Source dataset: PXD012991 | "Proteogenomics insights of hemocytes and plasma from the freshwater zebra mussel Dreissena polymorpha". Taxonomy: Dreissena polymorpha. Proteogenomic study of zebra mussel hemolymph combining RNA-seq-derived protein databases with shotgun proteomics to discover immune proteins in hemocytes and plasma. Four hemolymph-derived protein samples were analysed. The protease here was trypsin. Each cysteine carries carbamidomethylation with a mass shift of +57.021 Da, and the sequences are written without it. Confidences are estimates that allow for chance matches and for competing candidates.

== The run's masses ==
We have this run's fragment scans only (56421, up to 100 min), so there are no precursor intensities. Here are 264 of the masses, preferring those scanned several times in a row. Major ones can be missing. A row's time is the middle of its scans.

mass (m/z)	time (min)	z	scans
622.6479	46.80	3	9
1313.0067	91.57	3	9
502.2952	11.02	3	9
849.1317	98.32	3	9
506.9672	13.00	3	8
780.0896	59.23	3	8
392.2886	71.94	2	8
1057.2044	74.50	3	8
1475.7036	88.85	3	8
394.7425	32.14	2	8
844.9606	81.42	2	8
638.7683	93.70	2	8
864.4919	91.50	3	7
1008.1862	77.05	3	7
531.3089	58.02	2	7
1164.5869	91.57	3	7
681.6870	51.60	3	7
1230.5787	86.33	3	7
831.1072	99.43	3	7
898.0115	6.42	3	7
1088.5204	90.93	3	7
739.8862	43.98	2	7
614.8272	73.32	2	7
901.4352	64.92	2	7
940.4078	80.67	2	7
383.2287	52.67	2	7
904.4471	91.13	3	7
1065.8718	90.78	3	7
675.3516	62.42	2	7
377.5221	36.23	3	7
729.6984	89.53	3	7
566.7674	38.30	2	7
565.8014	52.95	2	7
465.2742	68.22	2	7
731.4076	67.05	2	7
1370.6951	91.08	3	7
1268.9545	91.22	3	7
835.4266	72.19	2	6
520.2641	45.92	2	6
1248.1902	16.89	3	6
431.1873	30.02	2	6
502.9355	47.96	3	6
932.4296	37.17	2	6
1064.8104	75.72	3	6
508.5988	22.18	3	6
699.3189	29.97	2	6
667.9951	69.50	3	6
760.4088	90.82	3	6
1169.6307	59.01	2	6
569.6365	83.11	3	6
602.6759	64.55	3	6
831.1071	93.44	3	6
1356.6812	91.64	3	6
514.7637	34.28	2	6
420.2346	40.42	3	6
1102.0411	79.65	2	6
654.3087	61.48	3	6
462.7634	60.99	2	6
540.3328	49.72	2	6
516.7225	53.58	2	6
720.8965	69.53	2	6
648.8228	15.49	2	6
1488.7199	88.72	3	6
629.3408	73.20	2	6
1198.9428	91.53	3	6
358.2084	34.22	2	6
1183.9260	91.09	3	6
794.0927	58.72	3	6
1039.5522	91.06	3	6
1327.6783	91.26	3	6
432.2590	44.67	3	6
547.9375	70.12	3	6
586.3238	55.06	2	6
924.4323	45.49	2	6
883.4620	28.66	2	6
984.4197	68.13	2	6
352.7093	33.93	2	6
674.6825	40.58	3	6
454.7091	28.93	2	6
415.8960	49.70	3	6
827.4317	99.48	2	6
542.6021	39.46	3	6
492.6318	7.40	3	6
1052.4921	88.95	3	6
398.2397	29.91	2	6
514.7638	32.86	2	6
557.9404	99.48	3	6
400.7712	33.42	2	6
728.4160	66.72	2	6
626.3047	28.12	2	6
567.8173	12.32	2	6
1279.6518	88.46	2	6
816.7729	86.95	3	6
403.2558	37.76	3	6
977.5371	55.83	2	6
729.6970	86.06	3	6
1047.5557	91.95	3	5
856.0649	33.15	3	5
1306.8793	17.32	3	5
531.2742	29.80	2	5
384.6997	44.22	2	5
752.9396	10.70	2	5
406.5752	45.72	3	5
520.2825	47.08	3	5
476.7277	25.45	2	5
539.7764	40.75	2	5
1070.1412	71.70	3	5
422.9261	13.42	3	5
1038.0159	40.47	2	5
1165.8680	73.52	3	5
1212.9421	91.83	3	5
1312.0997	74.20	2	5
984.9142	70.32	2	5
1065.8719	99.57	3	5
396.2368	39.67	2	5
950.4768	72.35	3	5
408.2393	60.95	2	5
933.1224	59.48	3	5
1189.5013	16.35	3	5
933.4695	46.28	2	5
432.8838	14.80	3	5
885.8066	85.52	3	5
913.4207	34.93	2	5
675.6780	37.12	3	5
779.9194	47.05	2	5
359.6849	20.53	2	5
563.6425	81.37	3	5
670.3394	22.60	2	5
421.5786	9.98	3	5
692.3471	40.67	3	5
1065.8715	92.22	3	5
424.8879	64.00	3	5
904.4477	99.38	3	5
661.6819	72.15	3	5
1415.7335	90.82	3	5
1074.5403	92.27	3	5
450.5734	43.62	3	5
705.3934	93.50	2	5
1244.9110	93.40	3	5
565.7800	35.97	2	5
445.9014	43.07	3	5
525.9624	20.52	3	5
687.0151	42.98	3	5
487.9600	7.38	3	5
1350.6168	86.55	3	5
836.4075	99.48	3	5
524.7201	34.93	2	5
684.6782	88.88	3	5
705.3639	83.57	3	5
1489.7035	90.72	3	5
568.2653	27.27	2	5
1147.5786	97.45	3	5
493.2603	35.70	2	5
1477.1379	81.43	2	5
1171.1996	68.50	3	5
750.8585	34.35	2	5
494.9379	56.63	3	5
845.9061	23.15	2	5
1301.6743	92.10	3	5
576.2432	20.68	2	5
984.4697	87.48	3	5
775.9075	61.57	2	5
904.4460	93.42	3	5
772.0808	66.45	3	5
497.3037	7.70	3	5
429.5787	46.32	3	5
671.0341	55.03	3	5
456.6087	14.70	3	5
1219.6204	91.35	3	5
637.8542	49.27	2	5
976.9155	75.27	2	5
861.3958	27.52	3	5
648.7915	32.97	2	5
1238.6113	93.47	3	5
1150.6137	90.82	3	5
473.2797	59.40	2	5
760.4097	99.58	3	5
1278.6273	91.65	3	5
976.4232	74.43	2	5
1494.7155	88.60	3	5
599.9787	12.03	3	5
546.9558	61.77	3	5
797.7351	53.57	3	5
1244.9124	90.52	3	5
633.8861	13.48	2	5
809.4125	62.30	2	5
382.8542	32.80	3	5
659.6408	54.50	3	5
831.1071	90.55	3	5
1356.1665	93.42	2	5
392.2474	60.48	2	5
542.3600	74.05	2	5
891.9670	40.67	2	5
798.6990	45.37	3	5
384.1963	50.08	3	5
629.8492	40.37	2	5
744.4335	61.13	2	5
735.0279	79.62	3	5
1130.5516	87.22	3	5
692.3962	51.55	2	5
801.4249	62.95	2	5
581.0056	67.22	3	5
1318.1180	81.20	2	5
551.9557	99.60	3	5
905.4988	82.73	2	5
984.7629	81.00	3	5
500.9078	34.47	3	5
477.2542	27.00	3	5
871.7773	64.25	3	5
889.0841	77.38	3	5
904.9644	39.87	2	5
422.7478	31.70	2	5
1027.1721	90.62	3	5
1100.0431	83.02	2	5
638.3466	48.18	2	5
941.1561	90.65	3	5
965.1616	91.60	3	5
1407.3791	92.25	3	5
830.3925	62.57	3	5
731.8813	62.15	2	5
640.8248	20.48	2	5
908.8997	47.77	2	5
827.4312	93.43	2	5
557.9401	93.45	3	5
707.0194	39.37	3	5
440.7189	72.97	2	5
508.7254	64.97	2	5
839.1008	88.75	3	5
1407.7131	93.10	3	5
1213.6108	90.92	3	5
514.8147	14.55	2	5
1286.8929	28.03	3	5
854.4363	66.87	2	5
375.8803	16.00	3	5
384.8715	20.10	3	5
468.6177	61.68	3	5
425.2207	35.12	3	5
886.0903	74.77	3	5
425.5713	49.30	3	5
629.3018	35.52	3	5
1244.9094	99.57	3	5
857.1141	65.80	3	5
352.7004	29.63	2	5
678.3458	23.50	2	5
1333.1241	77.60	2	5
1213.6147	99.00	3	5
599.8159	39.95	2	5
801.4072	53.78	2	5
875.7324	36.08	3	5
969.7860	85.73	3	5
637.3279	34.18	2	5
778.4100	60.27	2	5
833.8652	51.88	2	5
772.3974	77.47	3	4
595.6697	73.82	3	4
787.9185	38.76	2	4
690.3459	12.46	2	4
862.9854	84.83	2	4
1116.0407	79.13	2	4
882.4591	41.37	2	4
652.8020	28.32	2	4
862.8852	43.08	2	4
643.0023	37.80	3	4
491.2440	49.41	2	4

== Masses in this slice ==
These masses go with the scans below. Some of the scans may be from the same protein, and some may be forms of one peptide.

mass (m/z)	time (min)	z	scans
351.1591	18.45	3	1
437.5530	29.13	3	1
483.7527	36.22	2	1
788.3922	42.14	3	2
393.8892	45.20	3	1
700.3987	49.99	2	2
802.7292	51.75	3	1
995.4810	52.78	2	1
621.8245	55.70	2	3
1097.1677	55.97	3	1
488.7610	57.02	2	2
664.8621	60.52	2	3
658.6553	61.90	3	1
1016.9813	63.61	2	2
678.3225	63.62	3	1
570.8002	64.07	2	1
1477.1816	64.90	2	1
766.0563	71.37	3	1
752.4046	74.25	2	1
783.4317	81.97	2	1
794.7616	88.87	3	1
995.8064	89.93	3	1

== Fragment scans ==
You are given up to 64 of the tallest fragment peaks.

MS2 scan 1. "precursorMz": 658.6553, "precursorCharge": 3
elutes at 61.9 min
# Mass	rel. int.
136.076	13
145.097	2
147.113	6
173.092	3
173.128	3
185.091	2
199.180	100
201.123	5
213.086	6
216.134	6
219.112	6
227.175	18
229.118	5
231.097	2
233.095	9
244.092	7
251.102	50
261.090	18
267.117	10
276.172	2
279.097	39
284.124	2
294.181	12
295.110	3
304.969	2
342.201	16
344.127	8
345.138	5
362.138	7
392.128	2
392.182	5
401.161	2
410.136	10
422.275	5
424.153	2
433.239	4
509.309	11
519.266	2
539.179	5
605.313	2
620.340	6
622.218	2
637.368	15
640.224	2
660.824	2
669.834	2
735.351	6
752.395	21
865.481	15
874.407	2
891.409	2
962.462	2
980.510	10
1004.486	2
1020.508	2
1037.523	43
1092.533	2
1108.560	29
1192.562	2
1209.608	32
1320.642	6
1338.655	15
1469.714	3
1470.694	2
Call: LIDYMETAGDIDQSKFK
Match confidence: confident
Source protein: Transcobalamin-like C-terminal domain-containing protein (DPMN_089122, A0A9D4KVD0)
Fragment assignments: imm Y (136.076), internal TA-28 (145.097), y1 (147.113), internal TA (173.092), a2 (199.180), internal ID-28 (201.123), internal ET-18 (213.086), internal SK (216.134), b2 (227.175), internal ID (229.118), internal ET (231.097), internal ME-28 (233.095), internal DQ (244.092), internal DY-28 (251.102), internal ME (261.090), internal YM-28 (267.117), y2-18 (276.172), internal DY (279.097), y2 (294.181), internal YM (295.110), b3 (342.201), internal MET-18 (344.127), internal TAGD (345.138), internal MET (362.138), internal IDY (392.182), internal DYM (410.136), y3 (422.275), internal YME (424.153), y7^2+ (433.239), y4 (509.309), y9^2+ (519.266), internal DYME (539.179), y11^2+ (605.313), y5-17 (620.340), y5 (637.368), y12-18^2+ (660.824), y12^2+ (669.834), y13^2+ (735.351), y6 (752.395), y7 (865.481), y15^2+ (874.407), y8 (980.510), y9-17 (1020.508), y9 (1037.523), y10 (1108.560), y11 (1209.608), y12-18 (1320.642), y12 (1338.655), y13 (1469.714)

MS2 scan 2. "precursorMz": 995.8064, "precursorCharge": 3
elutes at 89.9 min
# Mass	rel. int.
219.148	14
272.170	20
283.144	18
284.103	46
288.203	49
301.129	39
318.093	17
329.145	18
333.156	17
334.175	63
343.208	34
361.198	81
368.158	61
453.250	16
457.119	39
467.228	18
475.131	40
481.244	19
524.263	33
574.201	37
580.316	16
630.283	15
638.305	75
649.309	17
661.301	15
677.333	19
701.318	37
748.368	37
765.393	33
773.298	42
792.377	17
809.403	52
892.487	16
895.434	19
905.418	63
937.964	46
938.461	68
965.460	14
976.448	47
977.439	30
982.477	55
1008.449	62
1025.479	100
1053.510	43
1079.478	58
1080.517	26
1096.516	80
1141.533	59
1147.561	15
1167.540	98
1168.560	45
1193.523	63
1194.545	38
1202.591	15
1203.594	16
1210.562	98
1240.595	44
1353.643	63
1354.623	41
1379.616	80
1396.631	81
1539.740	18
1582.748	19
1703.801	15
Call: LGYFVNAFNDVYSVWNASEK[+43.0058]NYWR
Match confidence: probable
Source protein: Transcobalamin-like C-terminal domain-containing protein (DPMN_089122, A0A9D4KVD0)
Fragment assignments: internal WN (301.129), internal NDV (329.145), internal NAF (333.156), b3 (334.175), y2 (361.198), internal GYF (368.158), a4 (453.250), internal GYFV (467.228), b4 (481.244), y3 (524.263), b5 (580.316), y4 (638.305), b6-17 (677.333), y11^2+ (748.368), b7 (765.393), y5-17 (792.377), y5 (809.403), b8-17 (895.434), y6 (938.461), y7-17 (1008.449), y7 (1025.479), y8-17 (1079.478), y8 (1096.516), b10 (1141.533), y9-17 (1193.523), y19-18^2+ (1194.545), y9 (1210.562), b11 (1240.595), y10-17 (1379.616), y10 (1396.631), y12 (1582.748)

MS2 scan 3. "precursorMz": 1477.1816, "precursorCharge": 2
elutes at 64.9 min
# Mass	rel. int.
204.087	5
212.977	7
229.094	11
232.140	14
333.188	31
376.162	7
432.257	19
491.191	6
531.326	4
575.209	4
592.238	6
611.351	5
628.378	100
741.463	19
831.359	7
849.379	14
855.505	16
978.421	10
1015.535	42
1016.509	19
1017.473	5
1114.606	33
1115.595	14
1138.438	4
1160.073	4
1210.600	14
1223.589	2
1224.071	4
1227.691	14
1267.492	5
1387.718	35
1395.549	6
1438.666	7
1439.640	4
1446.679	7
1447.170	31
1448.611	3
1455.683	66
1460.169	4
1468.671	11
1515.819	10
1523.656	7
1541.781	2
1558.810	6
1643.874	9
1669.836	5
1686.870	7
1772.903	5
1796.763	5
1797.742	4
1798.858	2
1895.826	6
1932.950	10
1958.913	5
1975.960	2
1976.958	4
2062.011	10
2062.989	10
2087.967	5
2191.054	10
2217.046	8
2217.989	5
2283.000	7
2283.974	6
Call: unknown

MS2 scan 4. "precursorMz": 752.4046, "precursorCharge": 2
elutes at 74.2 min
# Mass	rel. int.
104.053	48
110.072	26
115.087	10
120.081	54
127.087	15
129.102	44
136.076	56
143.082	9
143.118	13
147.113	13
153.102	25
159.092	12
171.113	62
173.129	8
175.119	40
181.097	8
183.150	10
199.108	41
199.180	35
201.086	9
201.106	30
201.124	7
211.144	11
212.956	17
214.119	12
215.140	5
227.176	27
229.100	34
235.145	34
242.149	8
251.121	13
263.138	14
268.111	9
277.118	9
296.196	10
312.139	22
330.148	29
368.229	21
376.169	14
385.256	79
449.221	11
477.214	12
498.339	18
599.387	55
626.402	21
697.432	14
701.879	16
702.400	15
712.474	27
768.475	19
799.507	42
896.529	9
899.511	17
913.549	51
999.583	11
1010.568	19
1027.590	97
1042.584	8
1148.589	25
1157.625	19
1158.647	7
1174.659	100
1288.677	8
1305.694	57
Call: TPMFNNSITLPIR
Match confidence: confident
Source protein: Transcobalamin-like C-terminal domain-containing protein (DPMN_089122, A0A9D4KVD0)
Fragment assignments: imm M (104.053), imm F (120.081), a2 (171.113), internal SI-28 (173.129), y1 (175.119), b2-18 (181.097), internal LP-28 (183.150), b2 (199.108), internal PM-28 (201.106), internal SI (201.124), internal LP (211.144), internal IT (215.140), internal PM (229.100), b3-18 (312.139), b3 (330.148), y3-17 (368.229), internal PMF (376.169), y3 (385.256), a4 (449.221), b4 (477.214), y4 (498.339), y5 (599.387), y12^2+ (701.879), y6 (712.474), y7 (799.507), y8 (913.549), y9-17 (1010.568), y9 (1027.590), y10-17 (1157.625), y10 (1174.659), y11-17 (1288.677), y11 (1305.694)

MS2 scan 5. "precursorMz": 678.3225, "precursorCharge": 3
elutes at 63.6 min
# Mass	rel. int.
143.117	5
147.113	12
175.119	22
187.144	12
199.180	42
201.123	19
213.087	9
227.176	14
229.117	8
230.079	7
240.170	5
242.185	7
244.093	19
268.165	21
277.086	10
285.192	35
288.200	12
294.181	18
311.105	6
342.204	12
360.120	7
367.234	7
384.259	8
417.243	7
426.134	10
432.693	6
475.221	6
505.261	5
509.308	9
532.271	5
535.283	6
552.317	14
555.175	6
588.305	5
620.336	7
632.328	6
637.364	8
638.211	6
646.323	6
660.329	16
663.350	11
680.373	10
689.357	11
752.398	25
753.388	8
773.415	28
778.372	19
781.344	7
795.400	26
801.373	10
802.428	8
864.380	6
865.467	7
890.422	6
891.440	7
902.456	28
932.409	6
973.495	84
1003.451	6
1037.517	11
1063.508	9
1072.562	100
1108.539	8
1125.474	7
Against scan 1, the neutral mass is about 59.00 Da heavier. The peaks in common include scan 1's b2, b3, y1 and y2.
Call: LIDYM[+15.9949]ETAGDIDQSK[+43.0058]FK
Match confidence: probable
Source protein: Transcobalamin-like C-terminal domain-containing protein (DPMN_089122, A0A9D4KVD0)
Fragment assignments: y1 (147.113), a2 (199.180), b2 (227.176), internal AGD (244.093), y2 (294.181), b3 (342.204), internal DYM[+15.9949] (426.134), b4 (505.261), y4-17 (535.283), y4 (552.317), internal DYM[+15.9949]E (555.175), b5-64 (588.305), y5-17 (663.350), y5 (680.373), y6-17 (778.372), b6 (781.344), y6 (795.400), b7-18 (864.380), y9-17 (1063.508), b10 (1125.474)

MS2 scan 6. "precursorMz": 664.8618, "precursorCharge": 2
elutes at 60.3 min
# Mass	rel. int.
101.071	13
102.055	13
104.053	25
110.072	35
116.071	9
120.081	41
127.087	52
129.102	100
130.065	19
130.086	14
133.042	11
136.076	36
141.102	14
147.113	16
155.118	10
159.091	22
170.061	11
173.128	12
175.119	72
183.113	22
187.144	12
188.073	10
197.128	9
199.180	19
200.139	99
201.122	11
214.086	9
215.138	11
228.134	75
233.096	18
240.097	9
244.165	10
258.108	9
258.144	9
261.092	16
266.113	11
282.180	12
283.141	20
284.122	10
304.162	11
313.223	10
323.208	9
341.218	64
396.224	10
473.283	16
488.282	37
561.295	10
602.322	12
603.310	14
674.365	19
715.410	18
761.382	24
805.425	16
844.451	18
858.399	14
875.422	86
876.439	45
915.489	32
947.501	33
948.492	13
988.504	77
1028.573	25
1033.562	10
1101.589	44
Call: NLLINSADAIER
Match confidence: confident
Source protein: Uncharacterized protein (DPMN_004772, A0A9D4MP36)
Fragment assignments: imm E (102.055), y1 (175.119), a2 (200.139), b2 (228.134), internal ADA (258.108), y2 (304.162), a3 (313.223), b3-18 (323.208), b3 (341.218), y4 (488.282), y5 (603.310), y7 (761.382), y8-17 (858.399), y8 (875.422), y9 (988.504), y10 (1101.589)

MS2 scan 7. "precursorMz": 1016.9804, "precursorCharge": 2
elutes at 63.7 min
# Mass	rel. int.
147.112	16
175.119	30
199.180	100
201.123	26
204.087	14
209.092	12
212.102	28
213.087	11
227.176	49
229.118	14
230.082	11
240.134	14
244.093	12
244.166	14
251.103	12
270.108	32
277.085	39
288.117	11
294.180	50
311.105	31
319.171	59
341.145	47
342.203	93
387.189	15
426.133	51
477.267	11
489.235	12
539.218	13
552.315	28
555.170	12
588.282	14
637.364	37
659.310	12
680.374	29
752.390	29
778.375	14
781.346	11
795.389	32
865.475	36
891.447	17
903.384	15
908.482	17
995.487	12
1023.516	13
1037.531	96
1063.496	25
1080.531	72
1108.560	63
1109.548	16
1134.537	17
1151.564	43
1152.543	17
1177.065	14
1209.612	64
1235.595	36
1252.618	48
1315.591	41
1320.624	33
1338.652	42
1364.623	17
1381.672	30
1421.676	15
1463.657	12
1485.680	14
The same neutral mass as scan 5, in a different charge state and at about the same time. Shared peaks include scan 5's b2, b3, b6, y1, y2, y4, y5 and y6.
Call: LIDYM[+15.9949]ETAGDIDQSK[+43.0058]FK
Match confidence: probable
Source protein: Transcobalamin-like C-terminal domain-containing protein (DPMN_089122, A0A9D4KVD0)
Fragment assignments: y1 (147.112), a2 (199.180), internal ID-28 (201.123), b2 (227.176), internal ID (229.118), internal DQ (244.093), internal M[+15.9949]E (277.085), y2 (294.180), internal YM[+15.9949] (311.105), b3 (342.203), internal DYM[+15.9949] (426.133), internal IDYM[+15.9949] (539.218), y4 (552.315), y5 (680.374), y6-17 (778.375), b6 (781.346), y6 (795.389), y7-17 (891.447), y7 (908.482), y8 (1023.516), y9-17 (1063.496), y9 (1080.531), y10-17 (1134.537), y10 (1151.564), y11-17 (1235.595), y11 (1252.618), y12-17 (1364.623), y12 (1381.672), b13-18 (1463.657)

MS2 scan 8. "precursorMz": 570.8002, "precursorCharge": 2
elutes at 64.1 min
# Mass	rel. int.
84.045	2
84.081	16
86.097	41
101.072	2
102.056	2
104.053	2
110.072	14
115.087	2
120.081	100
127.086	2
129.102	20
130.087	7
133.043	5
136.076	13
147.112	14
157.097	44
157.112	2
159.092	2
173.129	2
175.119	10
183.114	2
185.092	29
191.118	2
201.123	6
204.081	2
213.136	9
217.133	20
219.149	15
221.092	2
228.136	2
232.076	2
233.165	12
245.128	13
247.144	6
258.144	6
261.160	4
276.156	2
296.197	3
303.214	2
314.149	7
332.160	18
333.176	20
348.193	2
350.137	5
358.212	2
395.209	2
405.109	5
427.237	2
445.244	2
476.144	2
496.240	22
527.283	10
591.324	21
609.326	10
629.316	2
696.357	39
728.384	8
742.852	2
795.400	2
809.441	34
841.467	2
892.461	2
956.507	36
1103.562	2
Call: SPFLSLYGEK
Match confidence: confident
Source protein: AB hydrolase-1 domain-containing protein (DPMN_170270, A0A9D4IEF1)
Fragment assignments: imm E-18 (84.045), imm K-17 (84.081), imm L/I (86.097), imm E (102.056), imm F (120.081), y1-18 (129.102), y1-17 (130.087), imm Y (136.076), y1 (147.112), a2 (157.097), internal LS-28 (173.129), internal LS-18 (183.114), b2 (185.092), internal LS (201.123), internal PF-28 (217.133), internal YG (221.092), internal FL-28 (233.165), internal PF (245.128), y2-18 (258.144), internal FL (261.160), y2 (276.156), b3-18 (314.149), b3 (332.160), y3 (333.176), internal FLS (348.193), internal YGE (350.137), internal PFL (358.212), b4-18 (427.237), b4 (445.244), y4 (496.240), y9^2+ (527.283), y5 (609.326), y6 (696.357), y7 (809.441), y8 (956.507)

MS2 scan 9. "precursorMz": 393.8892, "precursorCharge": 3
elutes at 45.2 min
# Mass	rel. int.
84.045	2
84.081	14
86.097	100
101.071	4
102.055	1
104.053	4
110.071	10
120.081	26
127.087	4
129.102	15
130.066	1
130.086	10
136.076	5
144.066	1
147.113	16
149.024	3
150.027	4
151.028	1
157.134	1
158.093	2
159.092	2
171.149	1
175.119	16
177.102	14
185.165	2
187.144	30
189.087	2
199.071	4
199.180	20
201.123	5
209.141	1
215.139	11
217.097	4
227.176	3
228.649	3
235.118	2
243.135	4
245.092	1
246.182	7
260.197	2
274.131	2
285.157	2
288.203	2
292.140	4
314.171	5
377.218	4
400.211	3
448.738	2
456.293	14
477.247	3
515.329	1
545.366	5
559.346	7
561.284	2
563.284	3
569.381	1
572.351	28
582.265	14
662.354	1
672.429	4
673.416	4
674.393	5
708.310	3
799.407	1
Call: LIGPHVADMVK
Match confidence: confident
Source protein: Mitochondria-eating protein C-terminal domain-containing protein (DPMN_116821, A0A9D4KNQ1)
Fragment assignments: imm K-17 (84.081), imm L/I (86.097), imm M (104.053), imm H (110.071), y1-18 (129.102), y1-17 (130.086), y1 (147.113), a2 (199.180), b2 (227.176), y2 (246.182), internal GPH (292.140), y3 (377.218), y7^2+ (400.211), y8^2+ (448.738), y9^2+ (477.247), y5 (563.284), y6 (662.354), y7 (799.407)

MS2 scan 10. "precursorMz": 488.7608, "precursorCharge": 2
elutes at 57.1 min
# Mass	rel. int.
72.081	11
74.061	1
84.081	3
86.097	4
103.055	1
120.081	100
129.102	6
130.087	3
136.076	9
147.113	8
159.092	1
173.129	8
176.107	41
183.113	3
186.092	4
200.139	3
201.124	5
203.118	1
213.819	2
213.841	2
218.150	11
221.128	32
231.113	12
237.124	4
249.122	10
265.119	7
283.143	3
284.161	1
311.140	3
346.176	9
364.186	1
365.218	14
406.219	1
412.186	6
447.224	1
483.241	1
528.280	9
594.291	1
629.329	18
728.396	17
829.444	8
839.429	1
Call: FTVTYFAK
Match confidence: confident
Source protein: Transcobalamin-like C-terminal domain-containing protein (DPMN_089122, A0A9D4KVD0)
Fragment assignments: imm V (72.081), imm T (74.061), imm K-17 (84.081), imm F (120.081), y1-18 (129.102), y1-17 (130.087), imm Y (136.076), y1 (147.113), y2-18 (200.139), y2-17 (201.124), y2 (218.150), a2 (221.128), b2-18 (231.113), internal TY-28 (237.124), b2 (249.122), internal TY (265.119), internal YF-28 (283.143), internal YF (311.140), internal VTY-18 (346.176), internal VTY (364.186), y3 (365.218), y7-18^2+ (406.219), internal TYF (412.186), y4 (528.280), b5-18 (594.291), y5 (629.329), y6 (728.396), y7 (829.444)

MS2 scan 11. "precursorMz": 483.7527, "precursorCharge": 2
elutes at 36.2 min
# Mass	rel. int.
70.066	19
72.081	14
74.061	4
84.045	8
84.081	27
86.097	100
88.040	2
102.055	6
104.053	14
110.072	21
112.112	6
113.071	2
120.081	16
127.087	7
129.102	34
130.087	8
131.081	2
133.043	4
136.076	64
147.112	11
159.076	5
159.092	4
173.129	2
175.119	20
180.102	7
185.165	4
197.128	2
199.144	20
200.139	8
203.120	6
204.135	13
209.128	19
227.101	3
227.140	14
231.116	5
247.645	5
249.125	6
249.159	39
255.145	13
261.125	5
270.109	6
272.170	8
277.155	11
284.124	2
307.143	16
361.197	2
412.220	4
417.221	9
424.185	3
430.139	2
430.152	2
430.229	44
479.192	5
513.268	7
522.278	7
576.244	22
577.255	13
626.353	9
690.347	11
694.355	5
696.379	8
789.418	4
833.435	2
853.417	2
Call: LYIM[+15.9949]PEGK
Match confidence: confident
Source protein: AB hydrolase-1 domain-containing protein (DPMN_170270, A0A9D4IEF1)
Fragment assignments: imm P (70.066), imm E-18 (84.045), imm K-17 (84.081), imm L/I (86.097), imm E (102.055), imm M (104.053), y1-18 (129.102), y1-17 (130.087), imm Y (136.076), y1 (147.112), y2 (204.135), internal PE (227.101), a2 (249.159), internal IM[+15.9949] (261.125), b2 (277.155), internal PEG (284.124), y4-18 (412.220), y4 (430.229), y5-64 (513.268), y5 (577.255), y6-64 (626.353), y6 (690.347), y7-64 (789.418), y7 (853.417)

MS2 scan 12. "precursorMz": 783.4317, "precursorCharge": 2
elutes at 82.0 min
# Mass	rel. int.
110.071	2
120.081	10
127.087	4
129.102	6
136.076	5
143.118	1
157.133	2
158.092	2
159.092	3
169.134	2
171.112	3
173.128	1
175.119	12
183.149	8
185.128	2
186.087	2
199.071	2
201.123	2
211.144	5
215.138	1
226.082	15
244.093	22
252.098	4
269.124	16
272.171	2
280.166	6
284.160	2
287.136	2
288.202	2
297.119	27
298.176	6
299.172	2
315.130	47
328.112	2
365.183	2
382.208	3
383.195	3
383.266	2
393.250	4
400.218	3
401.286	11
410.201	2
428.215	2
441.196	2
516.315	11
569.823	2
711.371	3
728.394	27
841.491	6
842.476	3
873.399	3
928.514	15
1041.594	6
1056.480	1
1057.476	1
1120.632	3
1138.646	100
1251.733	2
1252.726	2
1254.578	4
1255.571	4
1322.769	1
Call: ENALPLSIPDDLLR
Match confidence: confident
Source protein: Mitochondria-eating protein C-terminal domain-containing protein (DPMN_116821, A0A9D4KNQ1)
Fragment assignments: internal AL-28 (157.133), y1-17 (158.092), internal LS-28 (173.128), y1 (175.119), internal LP-28 (183.149), internal AL (185.128), internal NA (186.087), internal LS (201.123), internal LP (211.144), b2-18 (226.082), b2 (244.093), internal PLS-18 (280.166), a3 (287.136), y2 (288.202), b3-18 (297.119), internal PLS (298.176), internal NAL (299.172), b3 (315.130), internal PDD (328.112), a4 (400.218), y3 (401.286), b4-18 (410.201), b4 (428.215), internal IPDD (441.196), y4 (516.315), y10^2+ (569.823), y6-17 (711.371), y6 (728.394), y8 (928.514), y9 (1041.594), y10-18 (1120.632), y10 (1138.646), y11 (1251.733), y11 iso1 (1252.726), y12 (1322.769)

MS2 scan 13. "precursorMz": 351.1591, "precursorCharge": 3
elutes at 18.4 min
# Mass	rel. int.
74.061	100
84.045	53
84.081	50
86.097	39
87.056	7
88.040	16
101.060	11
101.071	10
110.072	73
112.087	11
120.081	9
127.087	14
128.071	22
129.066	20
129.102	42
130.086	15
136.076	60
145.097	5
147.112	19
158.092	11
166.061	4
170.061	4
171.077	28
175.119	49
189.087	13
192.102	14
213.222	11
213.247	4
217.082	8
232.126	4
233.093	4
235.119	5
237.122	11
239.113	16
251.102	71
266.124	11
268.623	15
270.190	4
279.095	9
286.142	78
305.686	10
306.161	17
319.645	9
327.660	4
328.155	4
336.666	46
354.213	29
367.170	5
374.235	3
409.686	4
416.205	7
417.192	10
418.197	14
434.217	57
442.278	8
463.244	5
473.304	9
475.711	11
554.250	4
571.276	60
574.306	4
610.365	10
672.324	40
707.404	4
Call: TDYTHQMR
Match confidence: confident
Source protein: AB hydrolase-1 domain-containing protein (DPMN_170270, A0A9D4IEF1)
Fragment assignments: a1 (74.061), imm Q-17 (84.045), imm D (88.040), imm Q (101.071), imm H (110.072), imm R-17 (112.087), imm Y (136.076), y1-17 (158.092), y1 (175.119), a2 (189.087), b2 (217.082), internal TH (239.113), internal DY-28 (251.102), internal HQ (266.124), internal DY (279.095), y4^2+ (286.142), y2 (306.161), y5-18^2+ (327.660), y5-17^2+ (328.155), y5^2+ (336.666), internal THQ (367.170), y6-17^2+ (409.686), y3-18 (416.205), y3-17 (417.192), y6^2+ (418.197), y3 (434.217), y7^2+ (475.711), y4-17 (554.250), y4 (571.276), y5 (672.324)

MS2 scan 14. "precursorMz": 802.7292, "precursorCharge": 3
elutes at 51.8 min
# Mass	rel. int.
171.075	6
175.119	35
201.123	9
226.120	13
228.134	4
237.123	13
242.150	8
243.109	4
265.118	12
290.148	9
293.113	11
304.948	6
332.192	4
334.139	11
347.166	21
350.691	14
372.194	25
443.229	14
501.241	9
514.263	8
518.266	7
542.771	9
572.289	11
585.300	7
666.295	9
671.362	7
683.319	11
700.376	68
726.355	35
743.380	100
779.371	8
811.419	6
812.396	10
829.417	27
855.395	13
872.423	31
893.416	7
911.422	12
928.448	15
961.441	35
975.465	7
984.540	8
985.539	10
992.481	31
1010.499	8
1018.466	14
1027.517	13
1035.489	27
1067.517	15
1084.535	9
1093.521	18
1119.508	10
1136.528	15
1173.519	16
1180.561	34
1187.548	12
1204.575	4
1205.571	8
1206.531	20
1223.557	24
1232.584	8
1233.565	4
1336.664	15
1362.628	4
Call: ISNQNGSLNVGVSTYEPQK[+43.0058]GDR
Match confidence: probable
Source protein: Transcobalamin-like C-terminal domain-containing protein (DPMN_089122, A0A9D4KVD0)
Fragment assignments: y1 (175.119), b2 (201.123), internal PQ (226.120), internal LN (228.134), internal TY-28 (237.123), internal NQ (243.109), internal TY (265.118), y2 (290.148), internal YE (293.113), y3 (347.166), y6^2+ (372.194), b4 (443.229), y4-17 (501.241), y4 (518.266), b7-18 (683.319), y6-17 (726.355), y6 (743.380), y7-17 (855.395), y7 (872.423), b9-17 (911.422), b9 (928.448), b10-17 (1010.499), y8-17 (1018.466), b10 (1027.517), y8 (1035.489), b11-17 (1067.517), b11 (1084.535), y9-17 (1119.508), y9 (1136.528), y10-18 (1205.571), y10-17 (1206.531), y10 (1223.557), y12-17 (1362.628)

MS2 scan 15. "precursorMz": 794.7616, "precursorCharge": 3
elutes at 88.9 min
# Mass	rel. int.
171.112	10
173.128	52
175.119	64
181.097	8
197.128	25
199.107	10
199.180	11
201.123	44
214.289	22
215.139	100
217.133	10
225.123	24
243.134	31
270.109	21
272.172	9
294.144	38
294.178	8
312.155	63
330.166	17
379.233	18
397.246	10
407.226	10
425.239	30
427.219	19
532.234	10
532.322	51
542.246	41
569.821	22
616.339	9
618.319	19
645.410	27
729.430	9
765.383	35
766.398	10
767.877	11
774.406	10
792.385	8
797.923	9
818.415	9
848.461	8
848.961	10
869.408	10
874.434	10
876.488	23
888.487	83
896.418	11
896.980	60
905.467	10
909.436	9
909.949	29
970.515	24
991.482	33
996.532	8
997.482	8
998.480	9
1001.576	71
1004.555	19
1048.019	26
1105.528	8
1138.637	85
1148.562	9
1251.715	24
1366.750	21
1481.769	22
Call: EISIFPTLDDIHINELPFLR
Match confidence: confident
Source protein: NF-X1-type domain-containing protein (DPMN_070503, A0A9D4BVP2)
Fragment assignments: internal PT-28 (171.112), internal IS-28 (173.128), y1 (175.119), internal PT-18 (181.097), internal PT (199.107), internal IS (201.123), a2 (215.139), b2-18 (225.123), b2 (243.134), b3-18 (312.155), b3 (330.166), b4-18 (425.239), internal PTLD (427.219), y4 (532.322), internal PTLDD (542.246), y9^2+ (569.821), y5 (645.410), y13^2+ (797.923), y14^2+ (848.461), y14^2+ iso1 (848.961), y7 (888.487), y15^2+ (896.980), y16^2+ (970.515), y8 (1001.576), y9 (1138.637), y10 (1251.715), y11 (1366.750), y12 (1481.769)

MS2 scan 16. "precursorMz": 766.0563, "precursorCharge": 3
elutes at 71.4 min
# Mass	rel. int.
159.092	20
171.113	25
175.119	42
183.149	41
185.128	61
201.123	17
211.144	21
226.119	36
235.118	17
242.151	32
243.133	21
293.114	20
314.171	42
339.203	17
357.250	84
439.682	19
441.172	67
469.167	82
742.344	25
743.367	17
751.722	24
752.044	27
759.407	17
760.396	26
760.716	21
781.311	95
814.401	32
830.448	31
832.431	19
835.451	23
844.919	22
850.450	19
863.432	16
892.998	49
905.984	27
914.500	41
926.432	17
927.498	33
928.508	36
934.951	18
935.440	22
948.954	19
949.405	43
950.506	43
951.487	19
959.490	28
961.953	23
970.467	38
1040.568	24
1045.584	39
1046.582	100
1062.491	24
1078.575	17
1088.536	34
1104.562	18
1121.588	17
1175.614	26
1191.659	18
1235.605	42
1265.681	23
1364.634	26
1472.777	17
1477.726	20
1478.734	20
Call: unknown

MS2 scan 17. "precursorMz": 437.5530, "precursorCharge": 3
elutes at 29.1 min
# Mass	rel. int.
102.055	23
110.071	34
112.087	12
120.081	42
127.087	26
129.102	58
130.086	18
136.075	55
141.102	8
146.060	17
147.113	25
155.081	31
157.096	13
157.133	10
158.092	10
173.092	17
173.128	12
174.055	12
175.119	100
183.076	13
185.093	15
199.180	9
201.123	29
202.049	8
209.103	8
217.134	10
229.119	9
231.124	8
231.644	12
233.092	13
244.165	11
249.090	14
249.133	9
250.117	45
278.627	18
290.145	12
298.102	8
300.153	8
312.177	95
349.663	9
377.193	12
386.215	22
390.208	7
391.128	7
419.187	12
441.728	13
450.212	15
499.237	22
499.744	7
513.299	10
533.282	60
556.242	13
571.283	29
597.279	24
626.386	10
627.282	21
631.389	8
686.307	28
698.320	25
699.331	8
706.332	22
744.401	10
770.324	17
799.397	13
Call: EALDALRDDHR
Match confidence: confident
Source protein: Hepatocyte growth factor-regulated tyrosine kinase substrate (DPMN_024933, A0A9D4LNC7)
Fragment assignments: a1 (102.055), imm H (110.071), imm R-17 (112.087), y1-17 (158.092), a2 (173.092), y1 (175.119), b2-18 (183.076), internal ALD (300.153), y2 (312.177), y5^2+ (349.663), y7^2+ (441.728), y8^2+ (499.237), y5 (698.320)

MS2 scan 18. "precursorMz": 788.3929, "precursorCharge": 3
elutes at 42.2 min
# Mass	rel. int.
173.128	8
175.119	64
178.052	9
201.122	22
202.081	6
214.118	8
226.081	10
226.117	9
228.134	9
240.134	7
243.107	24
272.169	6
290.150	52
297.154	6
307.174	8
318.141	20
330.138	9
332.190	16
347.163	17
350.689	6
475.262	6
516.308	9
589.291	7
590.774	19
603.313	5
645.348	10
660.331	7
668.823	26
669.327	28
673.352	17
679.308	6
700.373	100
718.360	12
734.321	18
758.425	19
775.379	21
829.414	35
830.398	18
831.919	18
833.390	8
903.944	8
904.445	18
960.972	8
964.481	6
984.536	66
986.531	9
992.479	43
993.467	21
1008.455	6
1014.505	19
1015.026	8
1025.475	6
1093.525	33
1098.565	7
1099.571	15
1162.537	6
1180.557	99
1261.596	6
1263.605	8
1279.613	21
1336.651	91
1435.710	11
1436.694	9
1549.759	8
Compared with scan 14, the neutral mass is about 43.01 Da lighter. Recurring here: scan 14's b2, y1, y2 and y3. Shifted by that mass, divided by the ion's charge: that scan's y4 to 475.262, y6 to 700.373, y6^2+ to 350.689, y7 to 829.414, y8 to 992.479.
Call: ISNQNGSLNVGVSTYEPQKGDR
Match confidence: confident
Source protein: Transcobalamin-like C-terminal domain-containing protein (DPMN_089122, A0A9D4KVD0)
Fragment assignments: a2 (173.128), y1 (175.119), b2 (201.122), internal SN (202.081), internal NV (214.118), internal PQ (226.117), internal LN (228.134), internal NQ (243.107), y2 (290.150), b3-18 (297.154), y3-17 (330.138), y3 (347.163), y6^2+ (350.689), y4 (475.262), y10^2+ (590.774), y5 (603.313), y12^2+ (668.823), y12^2+ iso1 (669.327), y6 (700.373), y13^2+ (718.360), y14^2+ (775.379), y7 (829.414), y15^2+ (831.919), y17^2+ (903.944), y18^2+ (960.972), y8 (992.479), y9 (1093.525), y10-18 (1162.537), y10 (1180.557), y11-18 (1261.596), y11 (1279.613), y12 (1336.651), y13 (1435.710), y14 (1549.759)

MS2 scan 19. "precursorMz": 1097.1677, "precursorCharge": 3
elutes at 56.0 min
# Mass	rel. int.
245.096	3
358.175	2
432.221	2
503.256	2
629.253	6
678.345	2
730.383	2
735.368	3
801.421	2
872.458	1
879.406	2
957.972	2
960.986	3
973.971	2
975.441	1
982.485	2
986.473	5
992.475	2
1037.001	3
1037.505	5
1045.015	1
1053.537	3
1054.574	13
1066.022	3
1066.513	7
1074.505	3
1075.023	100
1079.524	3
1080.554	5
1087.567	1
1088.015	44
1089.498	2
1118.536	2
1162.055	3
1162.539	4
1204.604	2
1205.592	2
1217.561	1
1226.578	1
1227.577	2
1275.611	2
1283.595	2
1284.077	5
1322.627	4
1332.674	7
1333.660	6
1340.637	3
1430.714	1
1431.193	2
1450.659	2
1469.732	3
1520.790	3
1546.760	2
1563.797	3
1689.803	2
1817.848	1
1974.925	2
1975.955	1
Call: YGGSPM[+15.9949]LNESYTGPQGYHGAQGFAAAQVGAER picked at isotope +2
Match confidence: likely
Competing matches: YGGSPM[+15.9949]LN[+0.9840]ESYTGPQGYHGAQGFAAAQVGAER picked at isotope +1 [unlikely]
Source protein: K Homology domain-containing protein (DPMN_093923, A0A9D4L6N8)
Fragment assignments (first sequence): y3-17 (358.175), y4 (432.221), y7 (730.383), y15^2+ (735.368), y8 (801.421), y9 (872.458), y19^2+ (957.972), y20^2+ (986.473), y21^2+ (1037.001), y21^2+ iso1 (1037.505), y22^2+ (1118.536), y23^2+ (1162.055), y12 (1204.604), y24-18^2+ (1217.561), y24^2+ (1226.578), y25^2+ (1283.595), y14 (1332.674), y15 (1469.732), y17 (1689.803), y18 (1817.848)

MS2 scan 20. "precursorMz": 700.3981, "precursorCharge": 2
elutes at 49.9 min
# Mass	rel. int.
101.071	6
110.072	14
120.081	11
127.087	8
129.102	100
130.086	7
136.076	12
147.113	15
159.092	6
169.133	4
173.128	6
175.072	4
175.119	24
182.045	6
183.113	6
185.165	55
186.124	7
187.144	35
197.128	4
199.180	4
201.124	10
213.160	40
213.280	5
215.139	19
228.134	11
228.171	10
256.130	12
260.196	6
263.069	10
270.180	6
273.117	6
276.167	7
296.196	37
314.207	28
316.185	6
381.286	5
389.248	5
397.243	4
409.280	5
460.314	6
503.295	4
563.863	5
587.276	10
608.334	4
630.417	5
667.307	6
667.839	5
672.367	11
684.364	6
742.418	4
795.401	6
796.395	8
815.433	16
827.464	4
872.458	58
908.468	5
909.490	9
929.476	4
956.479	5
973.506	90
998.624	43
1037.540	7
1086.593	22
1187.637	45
Call: IVTITGNPTNITR
Match confidence: confident
Source protein: K Homology domain-containing protein (DPMN_093923, A0A9D4L6N8)
Fragment assignments: internal VT-28 (173.128), y1 (175.119), internal VT-18 (183.113), a2 (185.165), internal TI-28 (187.144), internal TI-18 (197.128), internal VT (201.124), b2 (213.160), internal TI (215.139), internal NI (228.134), internal TGN (273.117), y2 (276.167), b3-18 (296.196), b3 (314.207), internal TIT (316.185), y3 (389.248), b4-18 (409.280), y4 (503.295), y6-17 (684.364), y7 (815.433), y8 (872.458), y9-17 (956.479), y9 (973.506), y10 (1086.593), y11 (1187.637)
Probable co-eluting peptide: SSVKPTAVGISLIK, 2+, precursor 700.43. Ions: y1 (147.113), b2 (175.072), y2 (260.196), y4 (460.314), y6 (630.417), b9 (827.464), y10 (998.624)

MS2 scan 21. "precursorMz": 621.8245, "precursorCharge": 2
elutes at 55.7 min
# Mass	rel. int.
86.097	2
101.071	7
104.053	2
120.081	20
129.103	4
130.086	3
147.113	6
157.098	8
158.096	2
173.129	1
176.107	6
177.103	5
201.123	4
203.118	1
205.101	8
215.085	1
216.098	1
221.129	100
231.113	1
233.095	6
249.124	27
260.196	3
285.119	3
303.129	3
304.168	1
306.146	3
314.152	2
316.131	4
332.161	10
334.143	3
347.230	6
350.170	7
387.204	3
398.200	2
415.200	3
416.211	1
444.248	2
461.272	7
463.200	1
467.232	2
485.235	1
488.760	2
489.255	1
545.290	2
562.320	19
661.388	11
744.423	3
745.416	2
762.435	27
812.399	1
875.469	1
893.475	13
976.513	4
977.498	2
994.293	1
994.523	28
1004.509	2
Call: TFTMTVTNSLK
Match confidence: confident
Source protein: Transcobalamin-like C-terminal domain-containing protein (DPMN_089122, A0A9D4KVD0)
Fragment assignments: imm L/I (86.097), imm M (104.053), imm F (120.081), y1-18 (129.103), y1-17 (130.086), y1 (147.113), internal TV-28 (173.129), internal TV (201.123), internal TM-28 (205.101), internal TM-18 (215.085), internal TN (216.098), a2 (221.129), b2-18 (231.113), internal TM (233.095), b2 (249.124), y2 (260.196), internal TNS-18 (285.119), internal TNS (303.129), internal TMT-18 (316.131), b3-18 (332.161), internal TMT (334.143), y3 (347.230), b3 (350.170), internal TVTN (416.211), y4-17 (444.248), y4 (461.272), b4-18 (463.200), y9-18^2+ (488.760), y9-17^2+ (489.255), y5-17 (545.290), y5 (562.320), y6 (661.388), y7-18 (744.423), y7-17 (745.416), y7 (762.435), y8-18 (875.469), y8 (893.475), y9-18 (976.513), y9-17 (977.498), y9 (994.523)

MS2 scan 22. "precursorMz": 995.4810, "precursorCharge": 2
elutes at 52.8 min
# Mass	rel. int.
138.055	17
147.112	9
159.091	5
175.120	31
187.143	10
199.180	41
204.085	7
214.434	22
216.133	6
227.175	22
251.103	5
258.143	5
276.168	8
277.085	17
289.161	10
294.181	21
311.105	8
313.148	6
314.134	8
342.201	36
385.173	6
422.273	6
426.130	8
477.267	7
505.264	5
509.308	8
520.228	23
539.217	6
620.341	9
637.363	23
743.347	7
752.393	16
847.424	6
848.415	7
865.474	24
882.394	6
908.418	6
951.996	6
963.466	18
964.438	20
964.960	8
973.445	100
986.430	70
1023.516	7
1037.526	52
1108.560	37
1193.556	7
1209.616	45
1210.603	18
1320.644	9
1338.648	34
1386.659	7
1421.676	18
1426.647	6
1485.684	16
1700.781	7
Relative to scan 1, the neutral mass is about 16.00 Da heavier. Shared peaks include that scan's y4, y5, y6, y7, y9, y10, y11 and y12. Shifted by that mass, divided by the ion's charge: scan 1's y13^2+ to 743.347.
Call: LIDYM[+15.9949]ETAGDIDQSKFK
Match confidence: confident
Source protein: Transcobalamin-like C-terminal domain-containing protein (DPMN_089122, A0A9D4KVD0)
Fragment assignments: y1 (147.112), a2 (199.180), internal SK (216.133), b2 (227.175), y2-18 (276.168), internal M[+15.9949]E (277.085), y2 (294.181), internal YM[+15.9949] (311.105), b3 (342.201), y3 (422.273), internal DYM[+15.9949] (426.130), a4 (477.267), b4 (505.264), y4 (509.308), internal IDYM[+15.9949] (539.217), y5-17 (620.341), y5 (637.363), y13^2+ (743.347), y6 (752.393), y7 (865.474), b7 (882.394), y8-17 (963.466), y9 (1037.526), y10 (1108.560), y11 (1209.616), y12-18 (1320.644), y12 (1338.648), y13 (1485.684)

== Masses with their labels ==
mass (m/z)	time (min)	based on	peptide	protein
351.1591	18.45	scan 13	TDYTHQMR	AB hydrolase-1 domain-containing protein (A0A9D4IEF1)
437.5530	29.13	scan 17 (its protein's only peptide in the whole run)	EALDALRDDHR	Hepatocyte growth factor-regulated tyrosine kinase substrate (A0A9D4LNC7) (rests on one peptide)
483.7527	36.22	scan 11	LYIM[+15.9949]PEGK	AB hydrolase-1 domain-containing protein (A0A9D4IEF1)
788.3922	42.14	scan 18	ISNQNGSLNVGVSTYEPQKGDR	Transcobalamin-like C-terminal domain-containing protein (A0A9D4KVD0)
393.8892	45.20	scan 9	LIGPHVADMVK	Mitochondria-eating protein C-terminal domain-containing protein (A0A9D4KNQ1)
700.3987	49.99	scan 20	IVTITGNPTNITR	K Homology domain-containing protein (A0A9D4L6N8)
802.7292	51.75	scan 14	ISNQNGSLNVGVSTYEPQK[+43.0058]GDR	Transcobalamin-like C-terminal domain-containing protein (A0A9D4KVD0)
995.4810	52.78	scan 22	LIDYM[+15.9949]ETAGDIDQSKFK	Transcobalamin-like C-terminal domain-containing protein (A0A9D4KVD0)
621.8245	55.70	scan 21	TFTMTVTNSLK	Transcobalamin-like C-terminal domain-containing protein (A0A9D4KVD0)
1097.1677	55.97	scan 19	YGGSPM[+15.9949]LNESYTGPQGYHGAQGFAAAQVGAER picked at isotope +2 (uncertain)	K Homology domain-containing protein (A0A9D4L6N8)
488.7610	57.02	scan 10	FTVTYFAK	Transcobalamin-like C-terminal domain-containing protein (A0A9D4KVD0)
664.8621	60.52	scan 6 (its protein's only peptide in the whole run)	NLLINSADAIER	Uncharacterized protein (A0A9D4MP36) (rests on one peptide)
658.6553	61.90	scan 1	LIDYMETAGDIDQSKFK	Transcobalamin-like C-terminal domain-containing protein (A0A9D4KVD0)
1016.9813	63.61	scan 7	LIDYM[+15.9949]ETAGDIDQSK[+43.0058]FK	Transcobalamin-like C-terminal domain-containing protein (A0A9D4KVD0)
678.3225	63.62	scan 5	LIDYM[+15.9949]ETAGDIDQSK[+43.0058]FK	Transcobalamin-like C-terminal domain-containing protein (A0A9D4KVD0)
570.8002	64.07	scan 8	SPFLSLYGEK	AB hydrolase-1 domain-containing protein (A0A9D4IEF1)
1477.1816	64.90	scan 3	unknown	-
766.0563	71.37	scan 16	unknown	-
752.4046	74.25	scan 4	TPMFNNSITLPIR	Transcobalamin-like C-terminal domain-containing protein (A0A9D4KVD0)
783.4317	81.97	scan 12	ENALPLSIPDDLLR	Mitochondria-eating protein C-terminal domain-containing protein (A0A9D4KNQ1)
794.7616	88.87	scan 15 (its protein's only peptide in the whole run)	EISIFPTLDDIHINELPFLR	NF-X1-type domain-containing protein (A0A9D4BVP2) (rests on one peptide)
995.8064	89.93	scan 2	LGYFVNAFNDVYSVWNASEK[+43.0058]NYWR	Transcobalamin-like C-terminal domain-containing protein (A0A9D4KVD0)

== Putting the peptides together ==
- Scans 1, 2, 4, 5, 7, 10, 14, 18, 21 and 22: 6 peptides of Transcobalamin-like C-terminal domain-containing protein (DPMN_089122, A0A9D4KVD0). These scans cover residues 32-55 and 61-131 of its 139 residues.
- Scans 8, 11 and 13: 3 peptides of AB hydrolase-1 domain-containing protein (DPMN_170270, A0A9D4IEF1). These scans cover residues 90-97, 206-215 and 279-286 of its 307 residues.
- Scans 9 and 12: 2 peptides of Mitochondria-eating protein C-terminal domain-containing protein (DPMN_116821, A0A9D4KNQ1). These scans cover residues 69-82 and 476-486 of its 588 residues.
- Scans 19 and 20: 2 peptides of K Homology domain-containing protein (DPMN_093923, A0A9D4L6N8). These scans cover residues 396-427 and 504-516 of its 541 residues.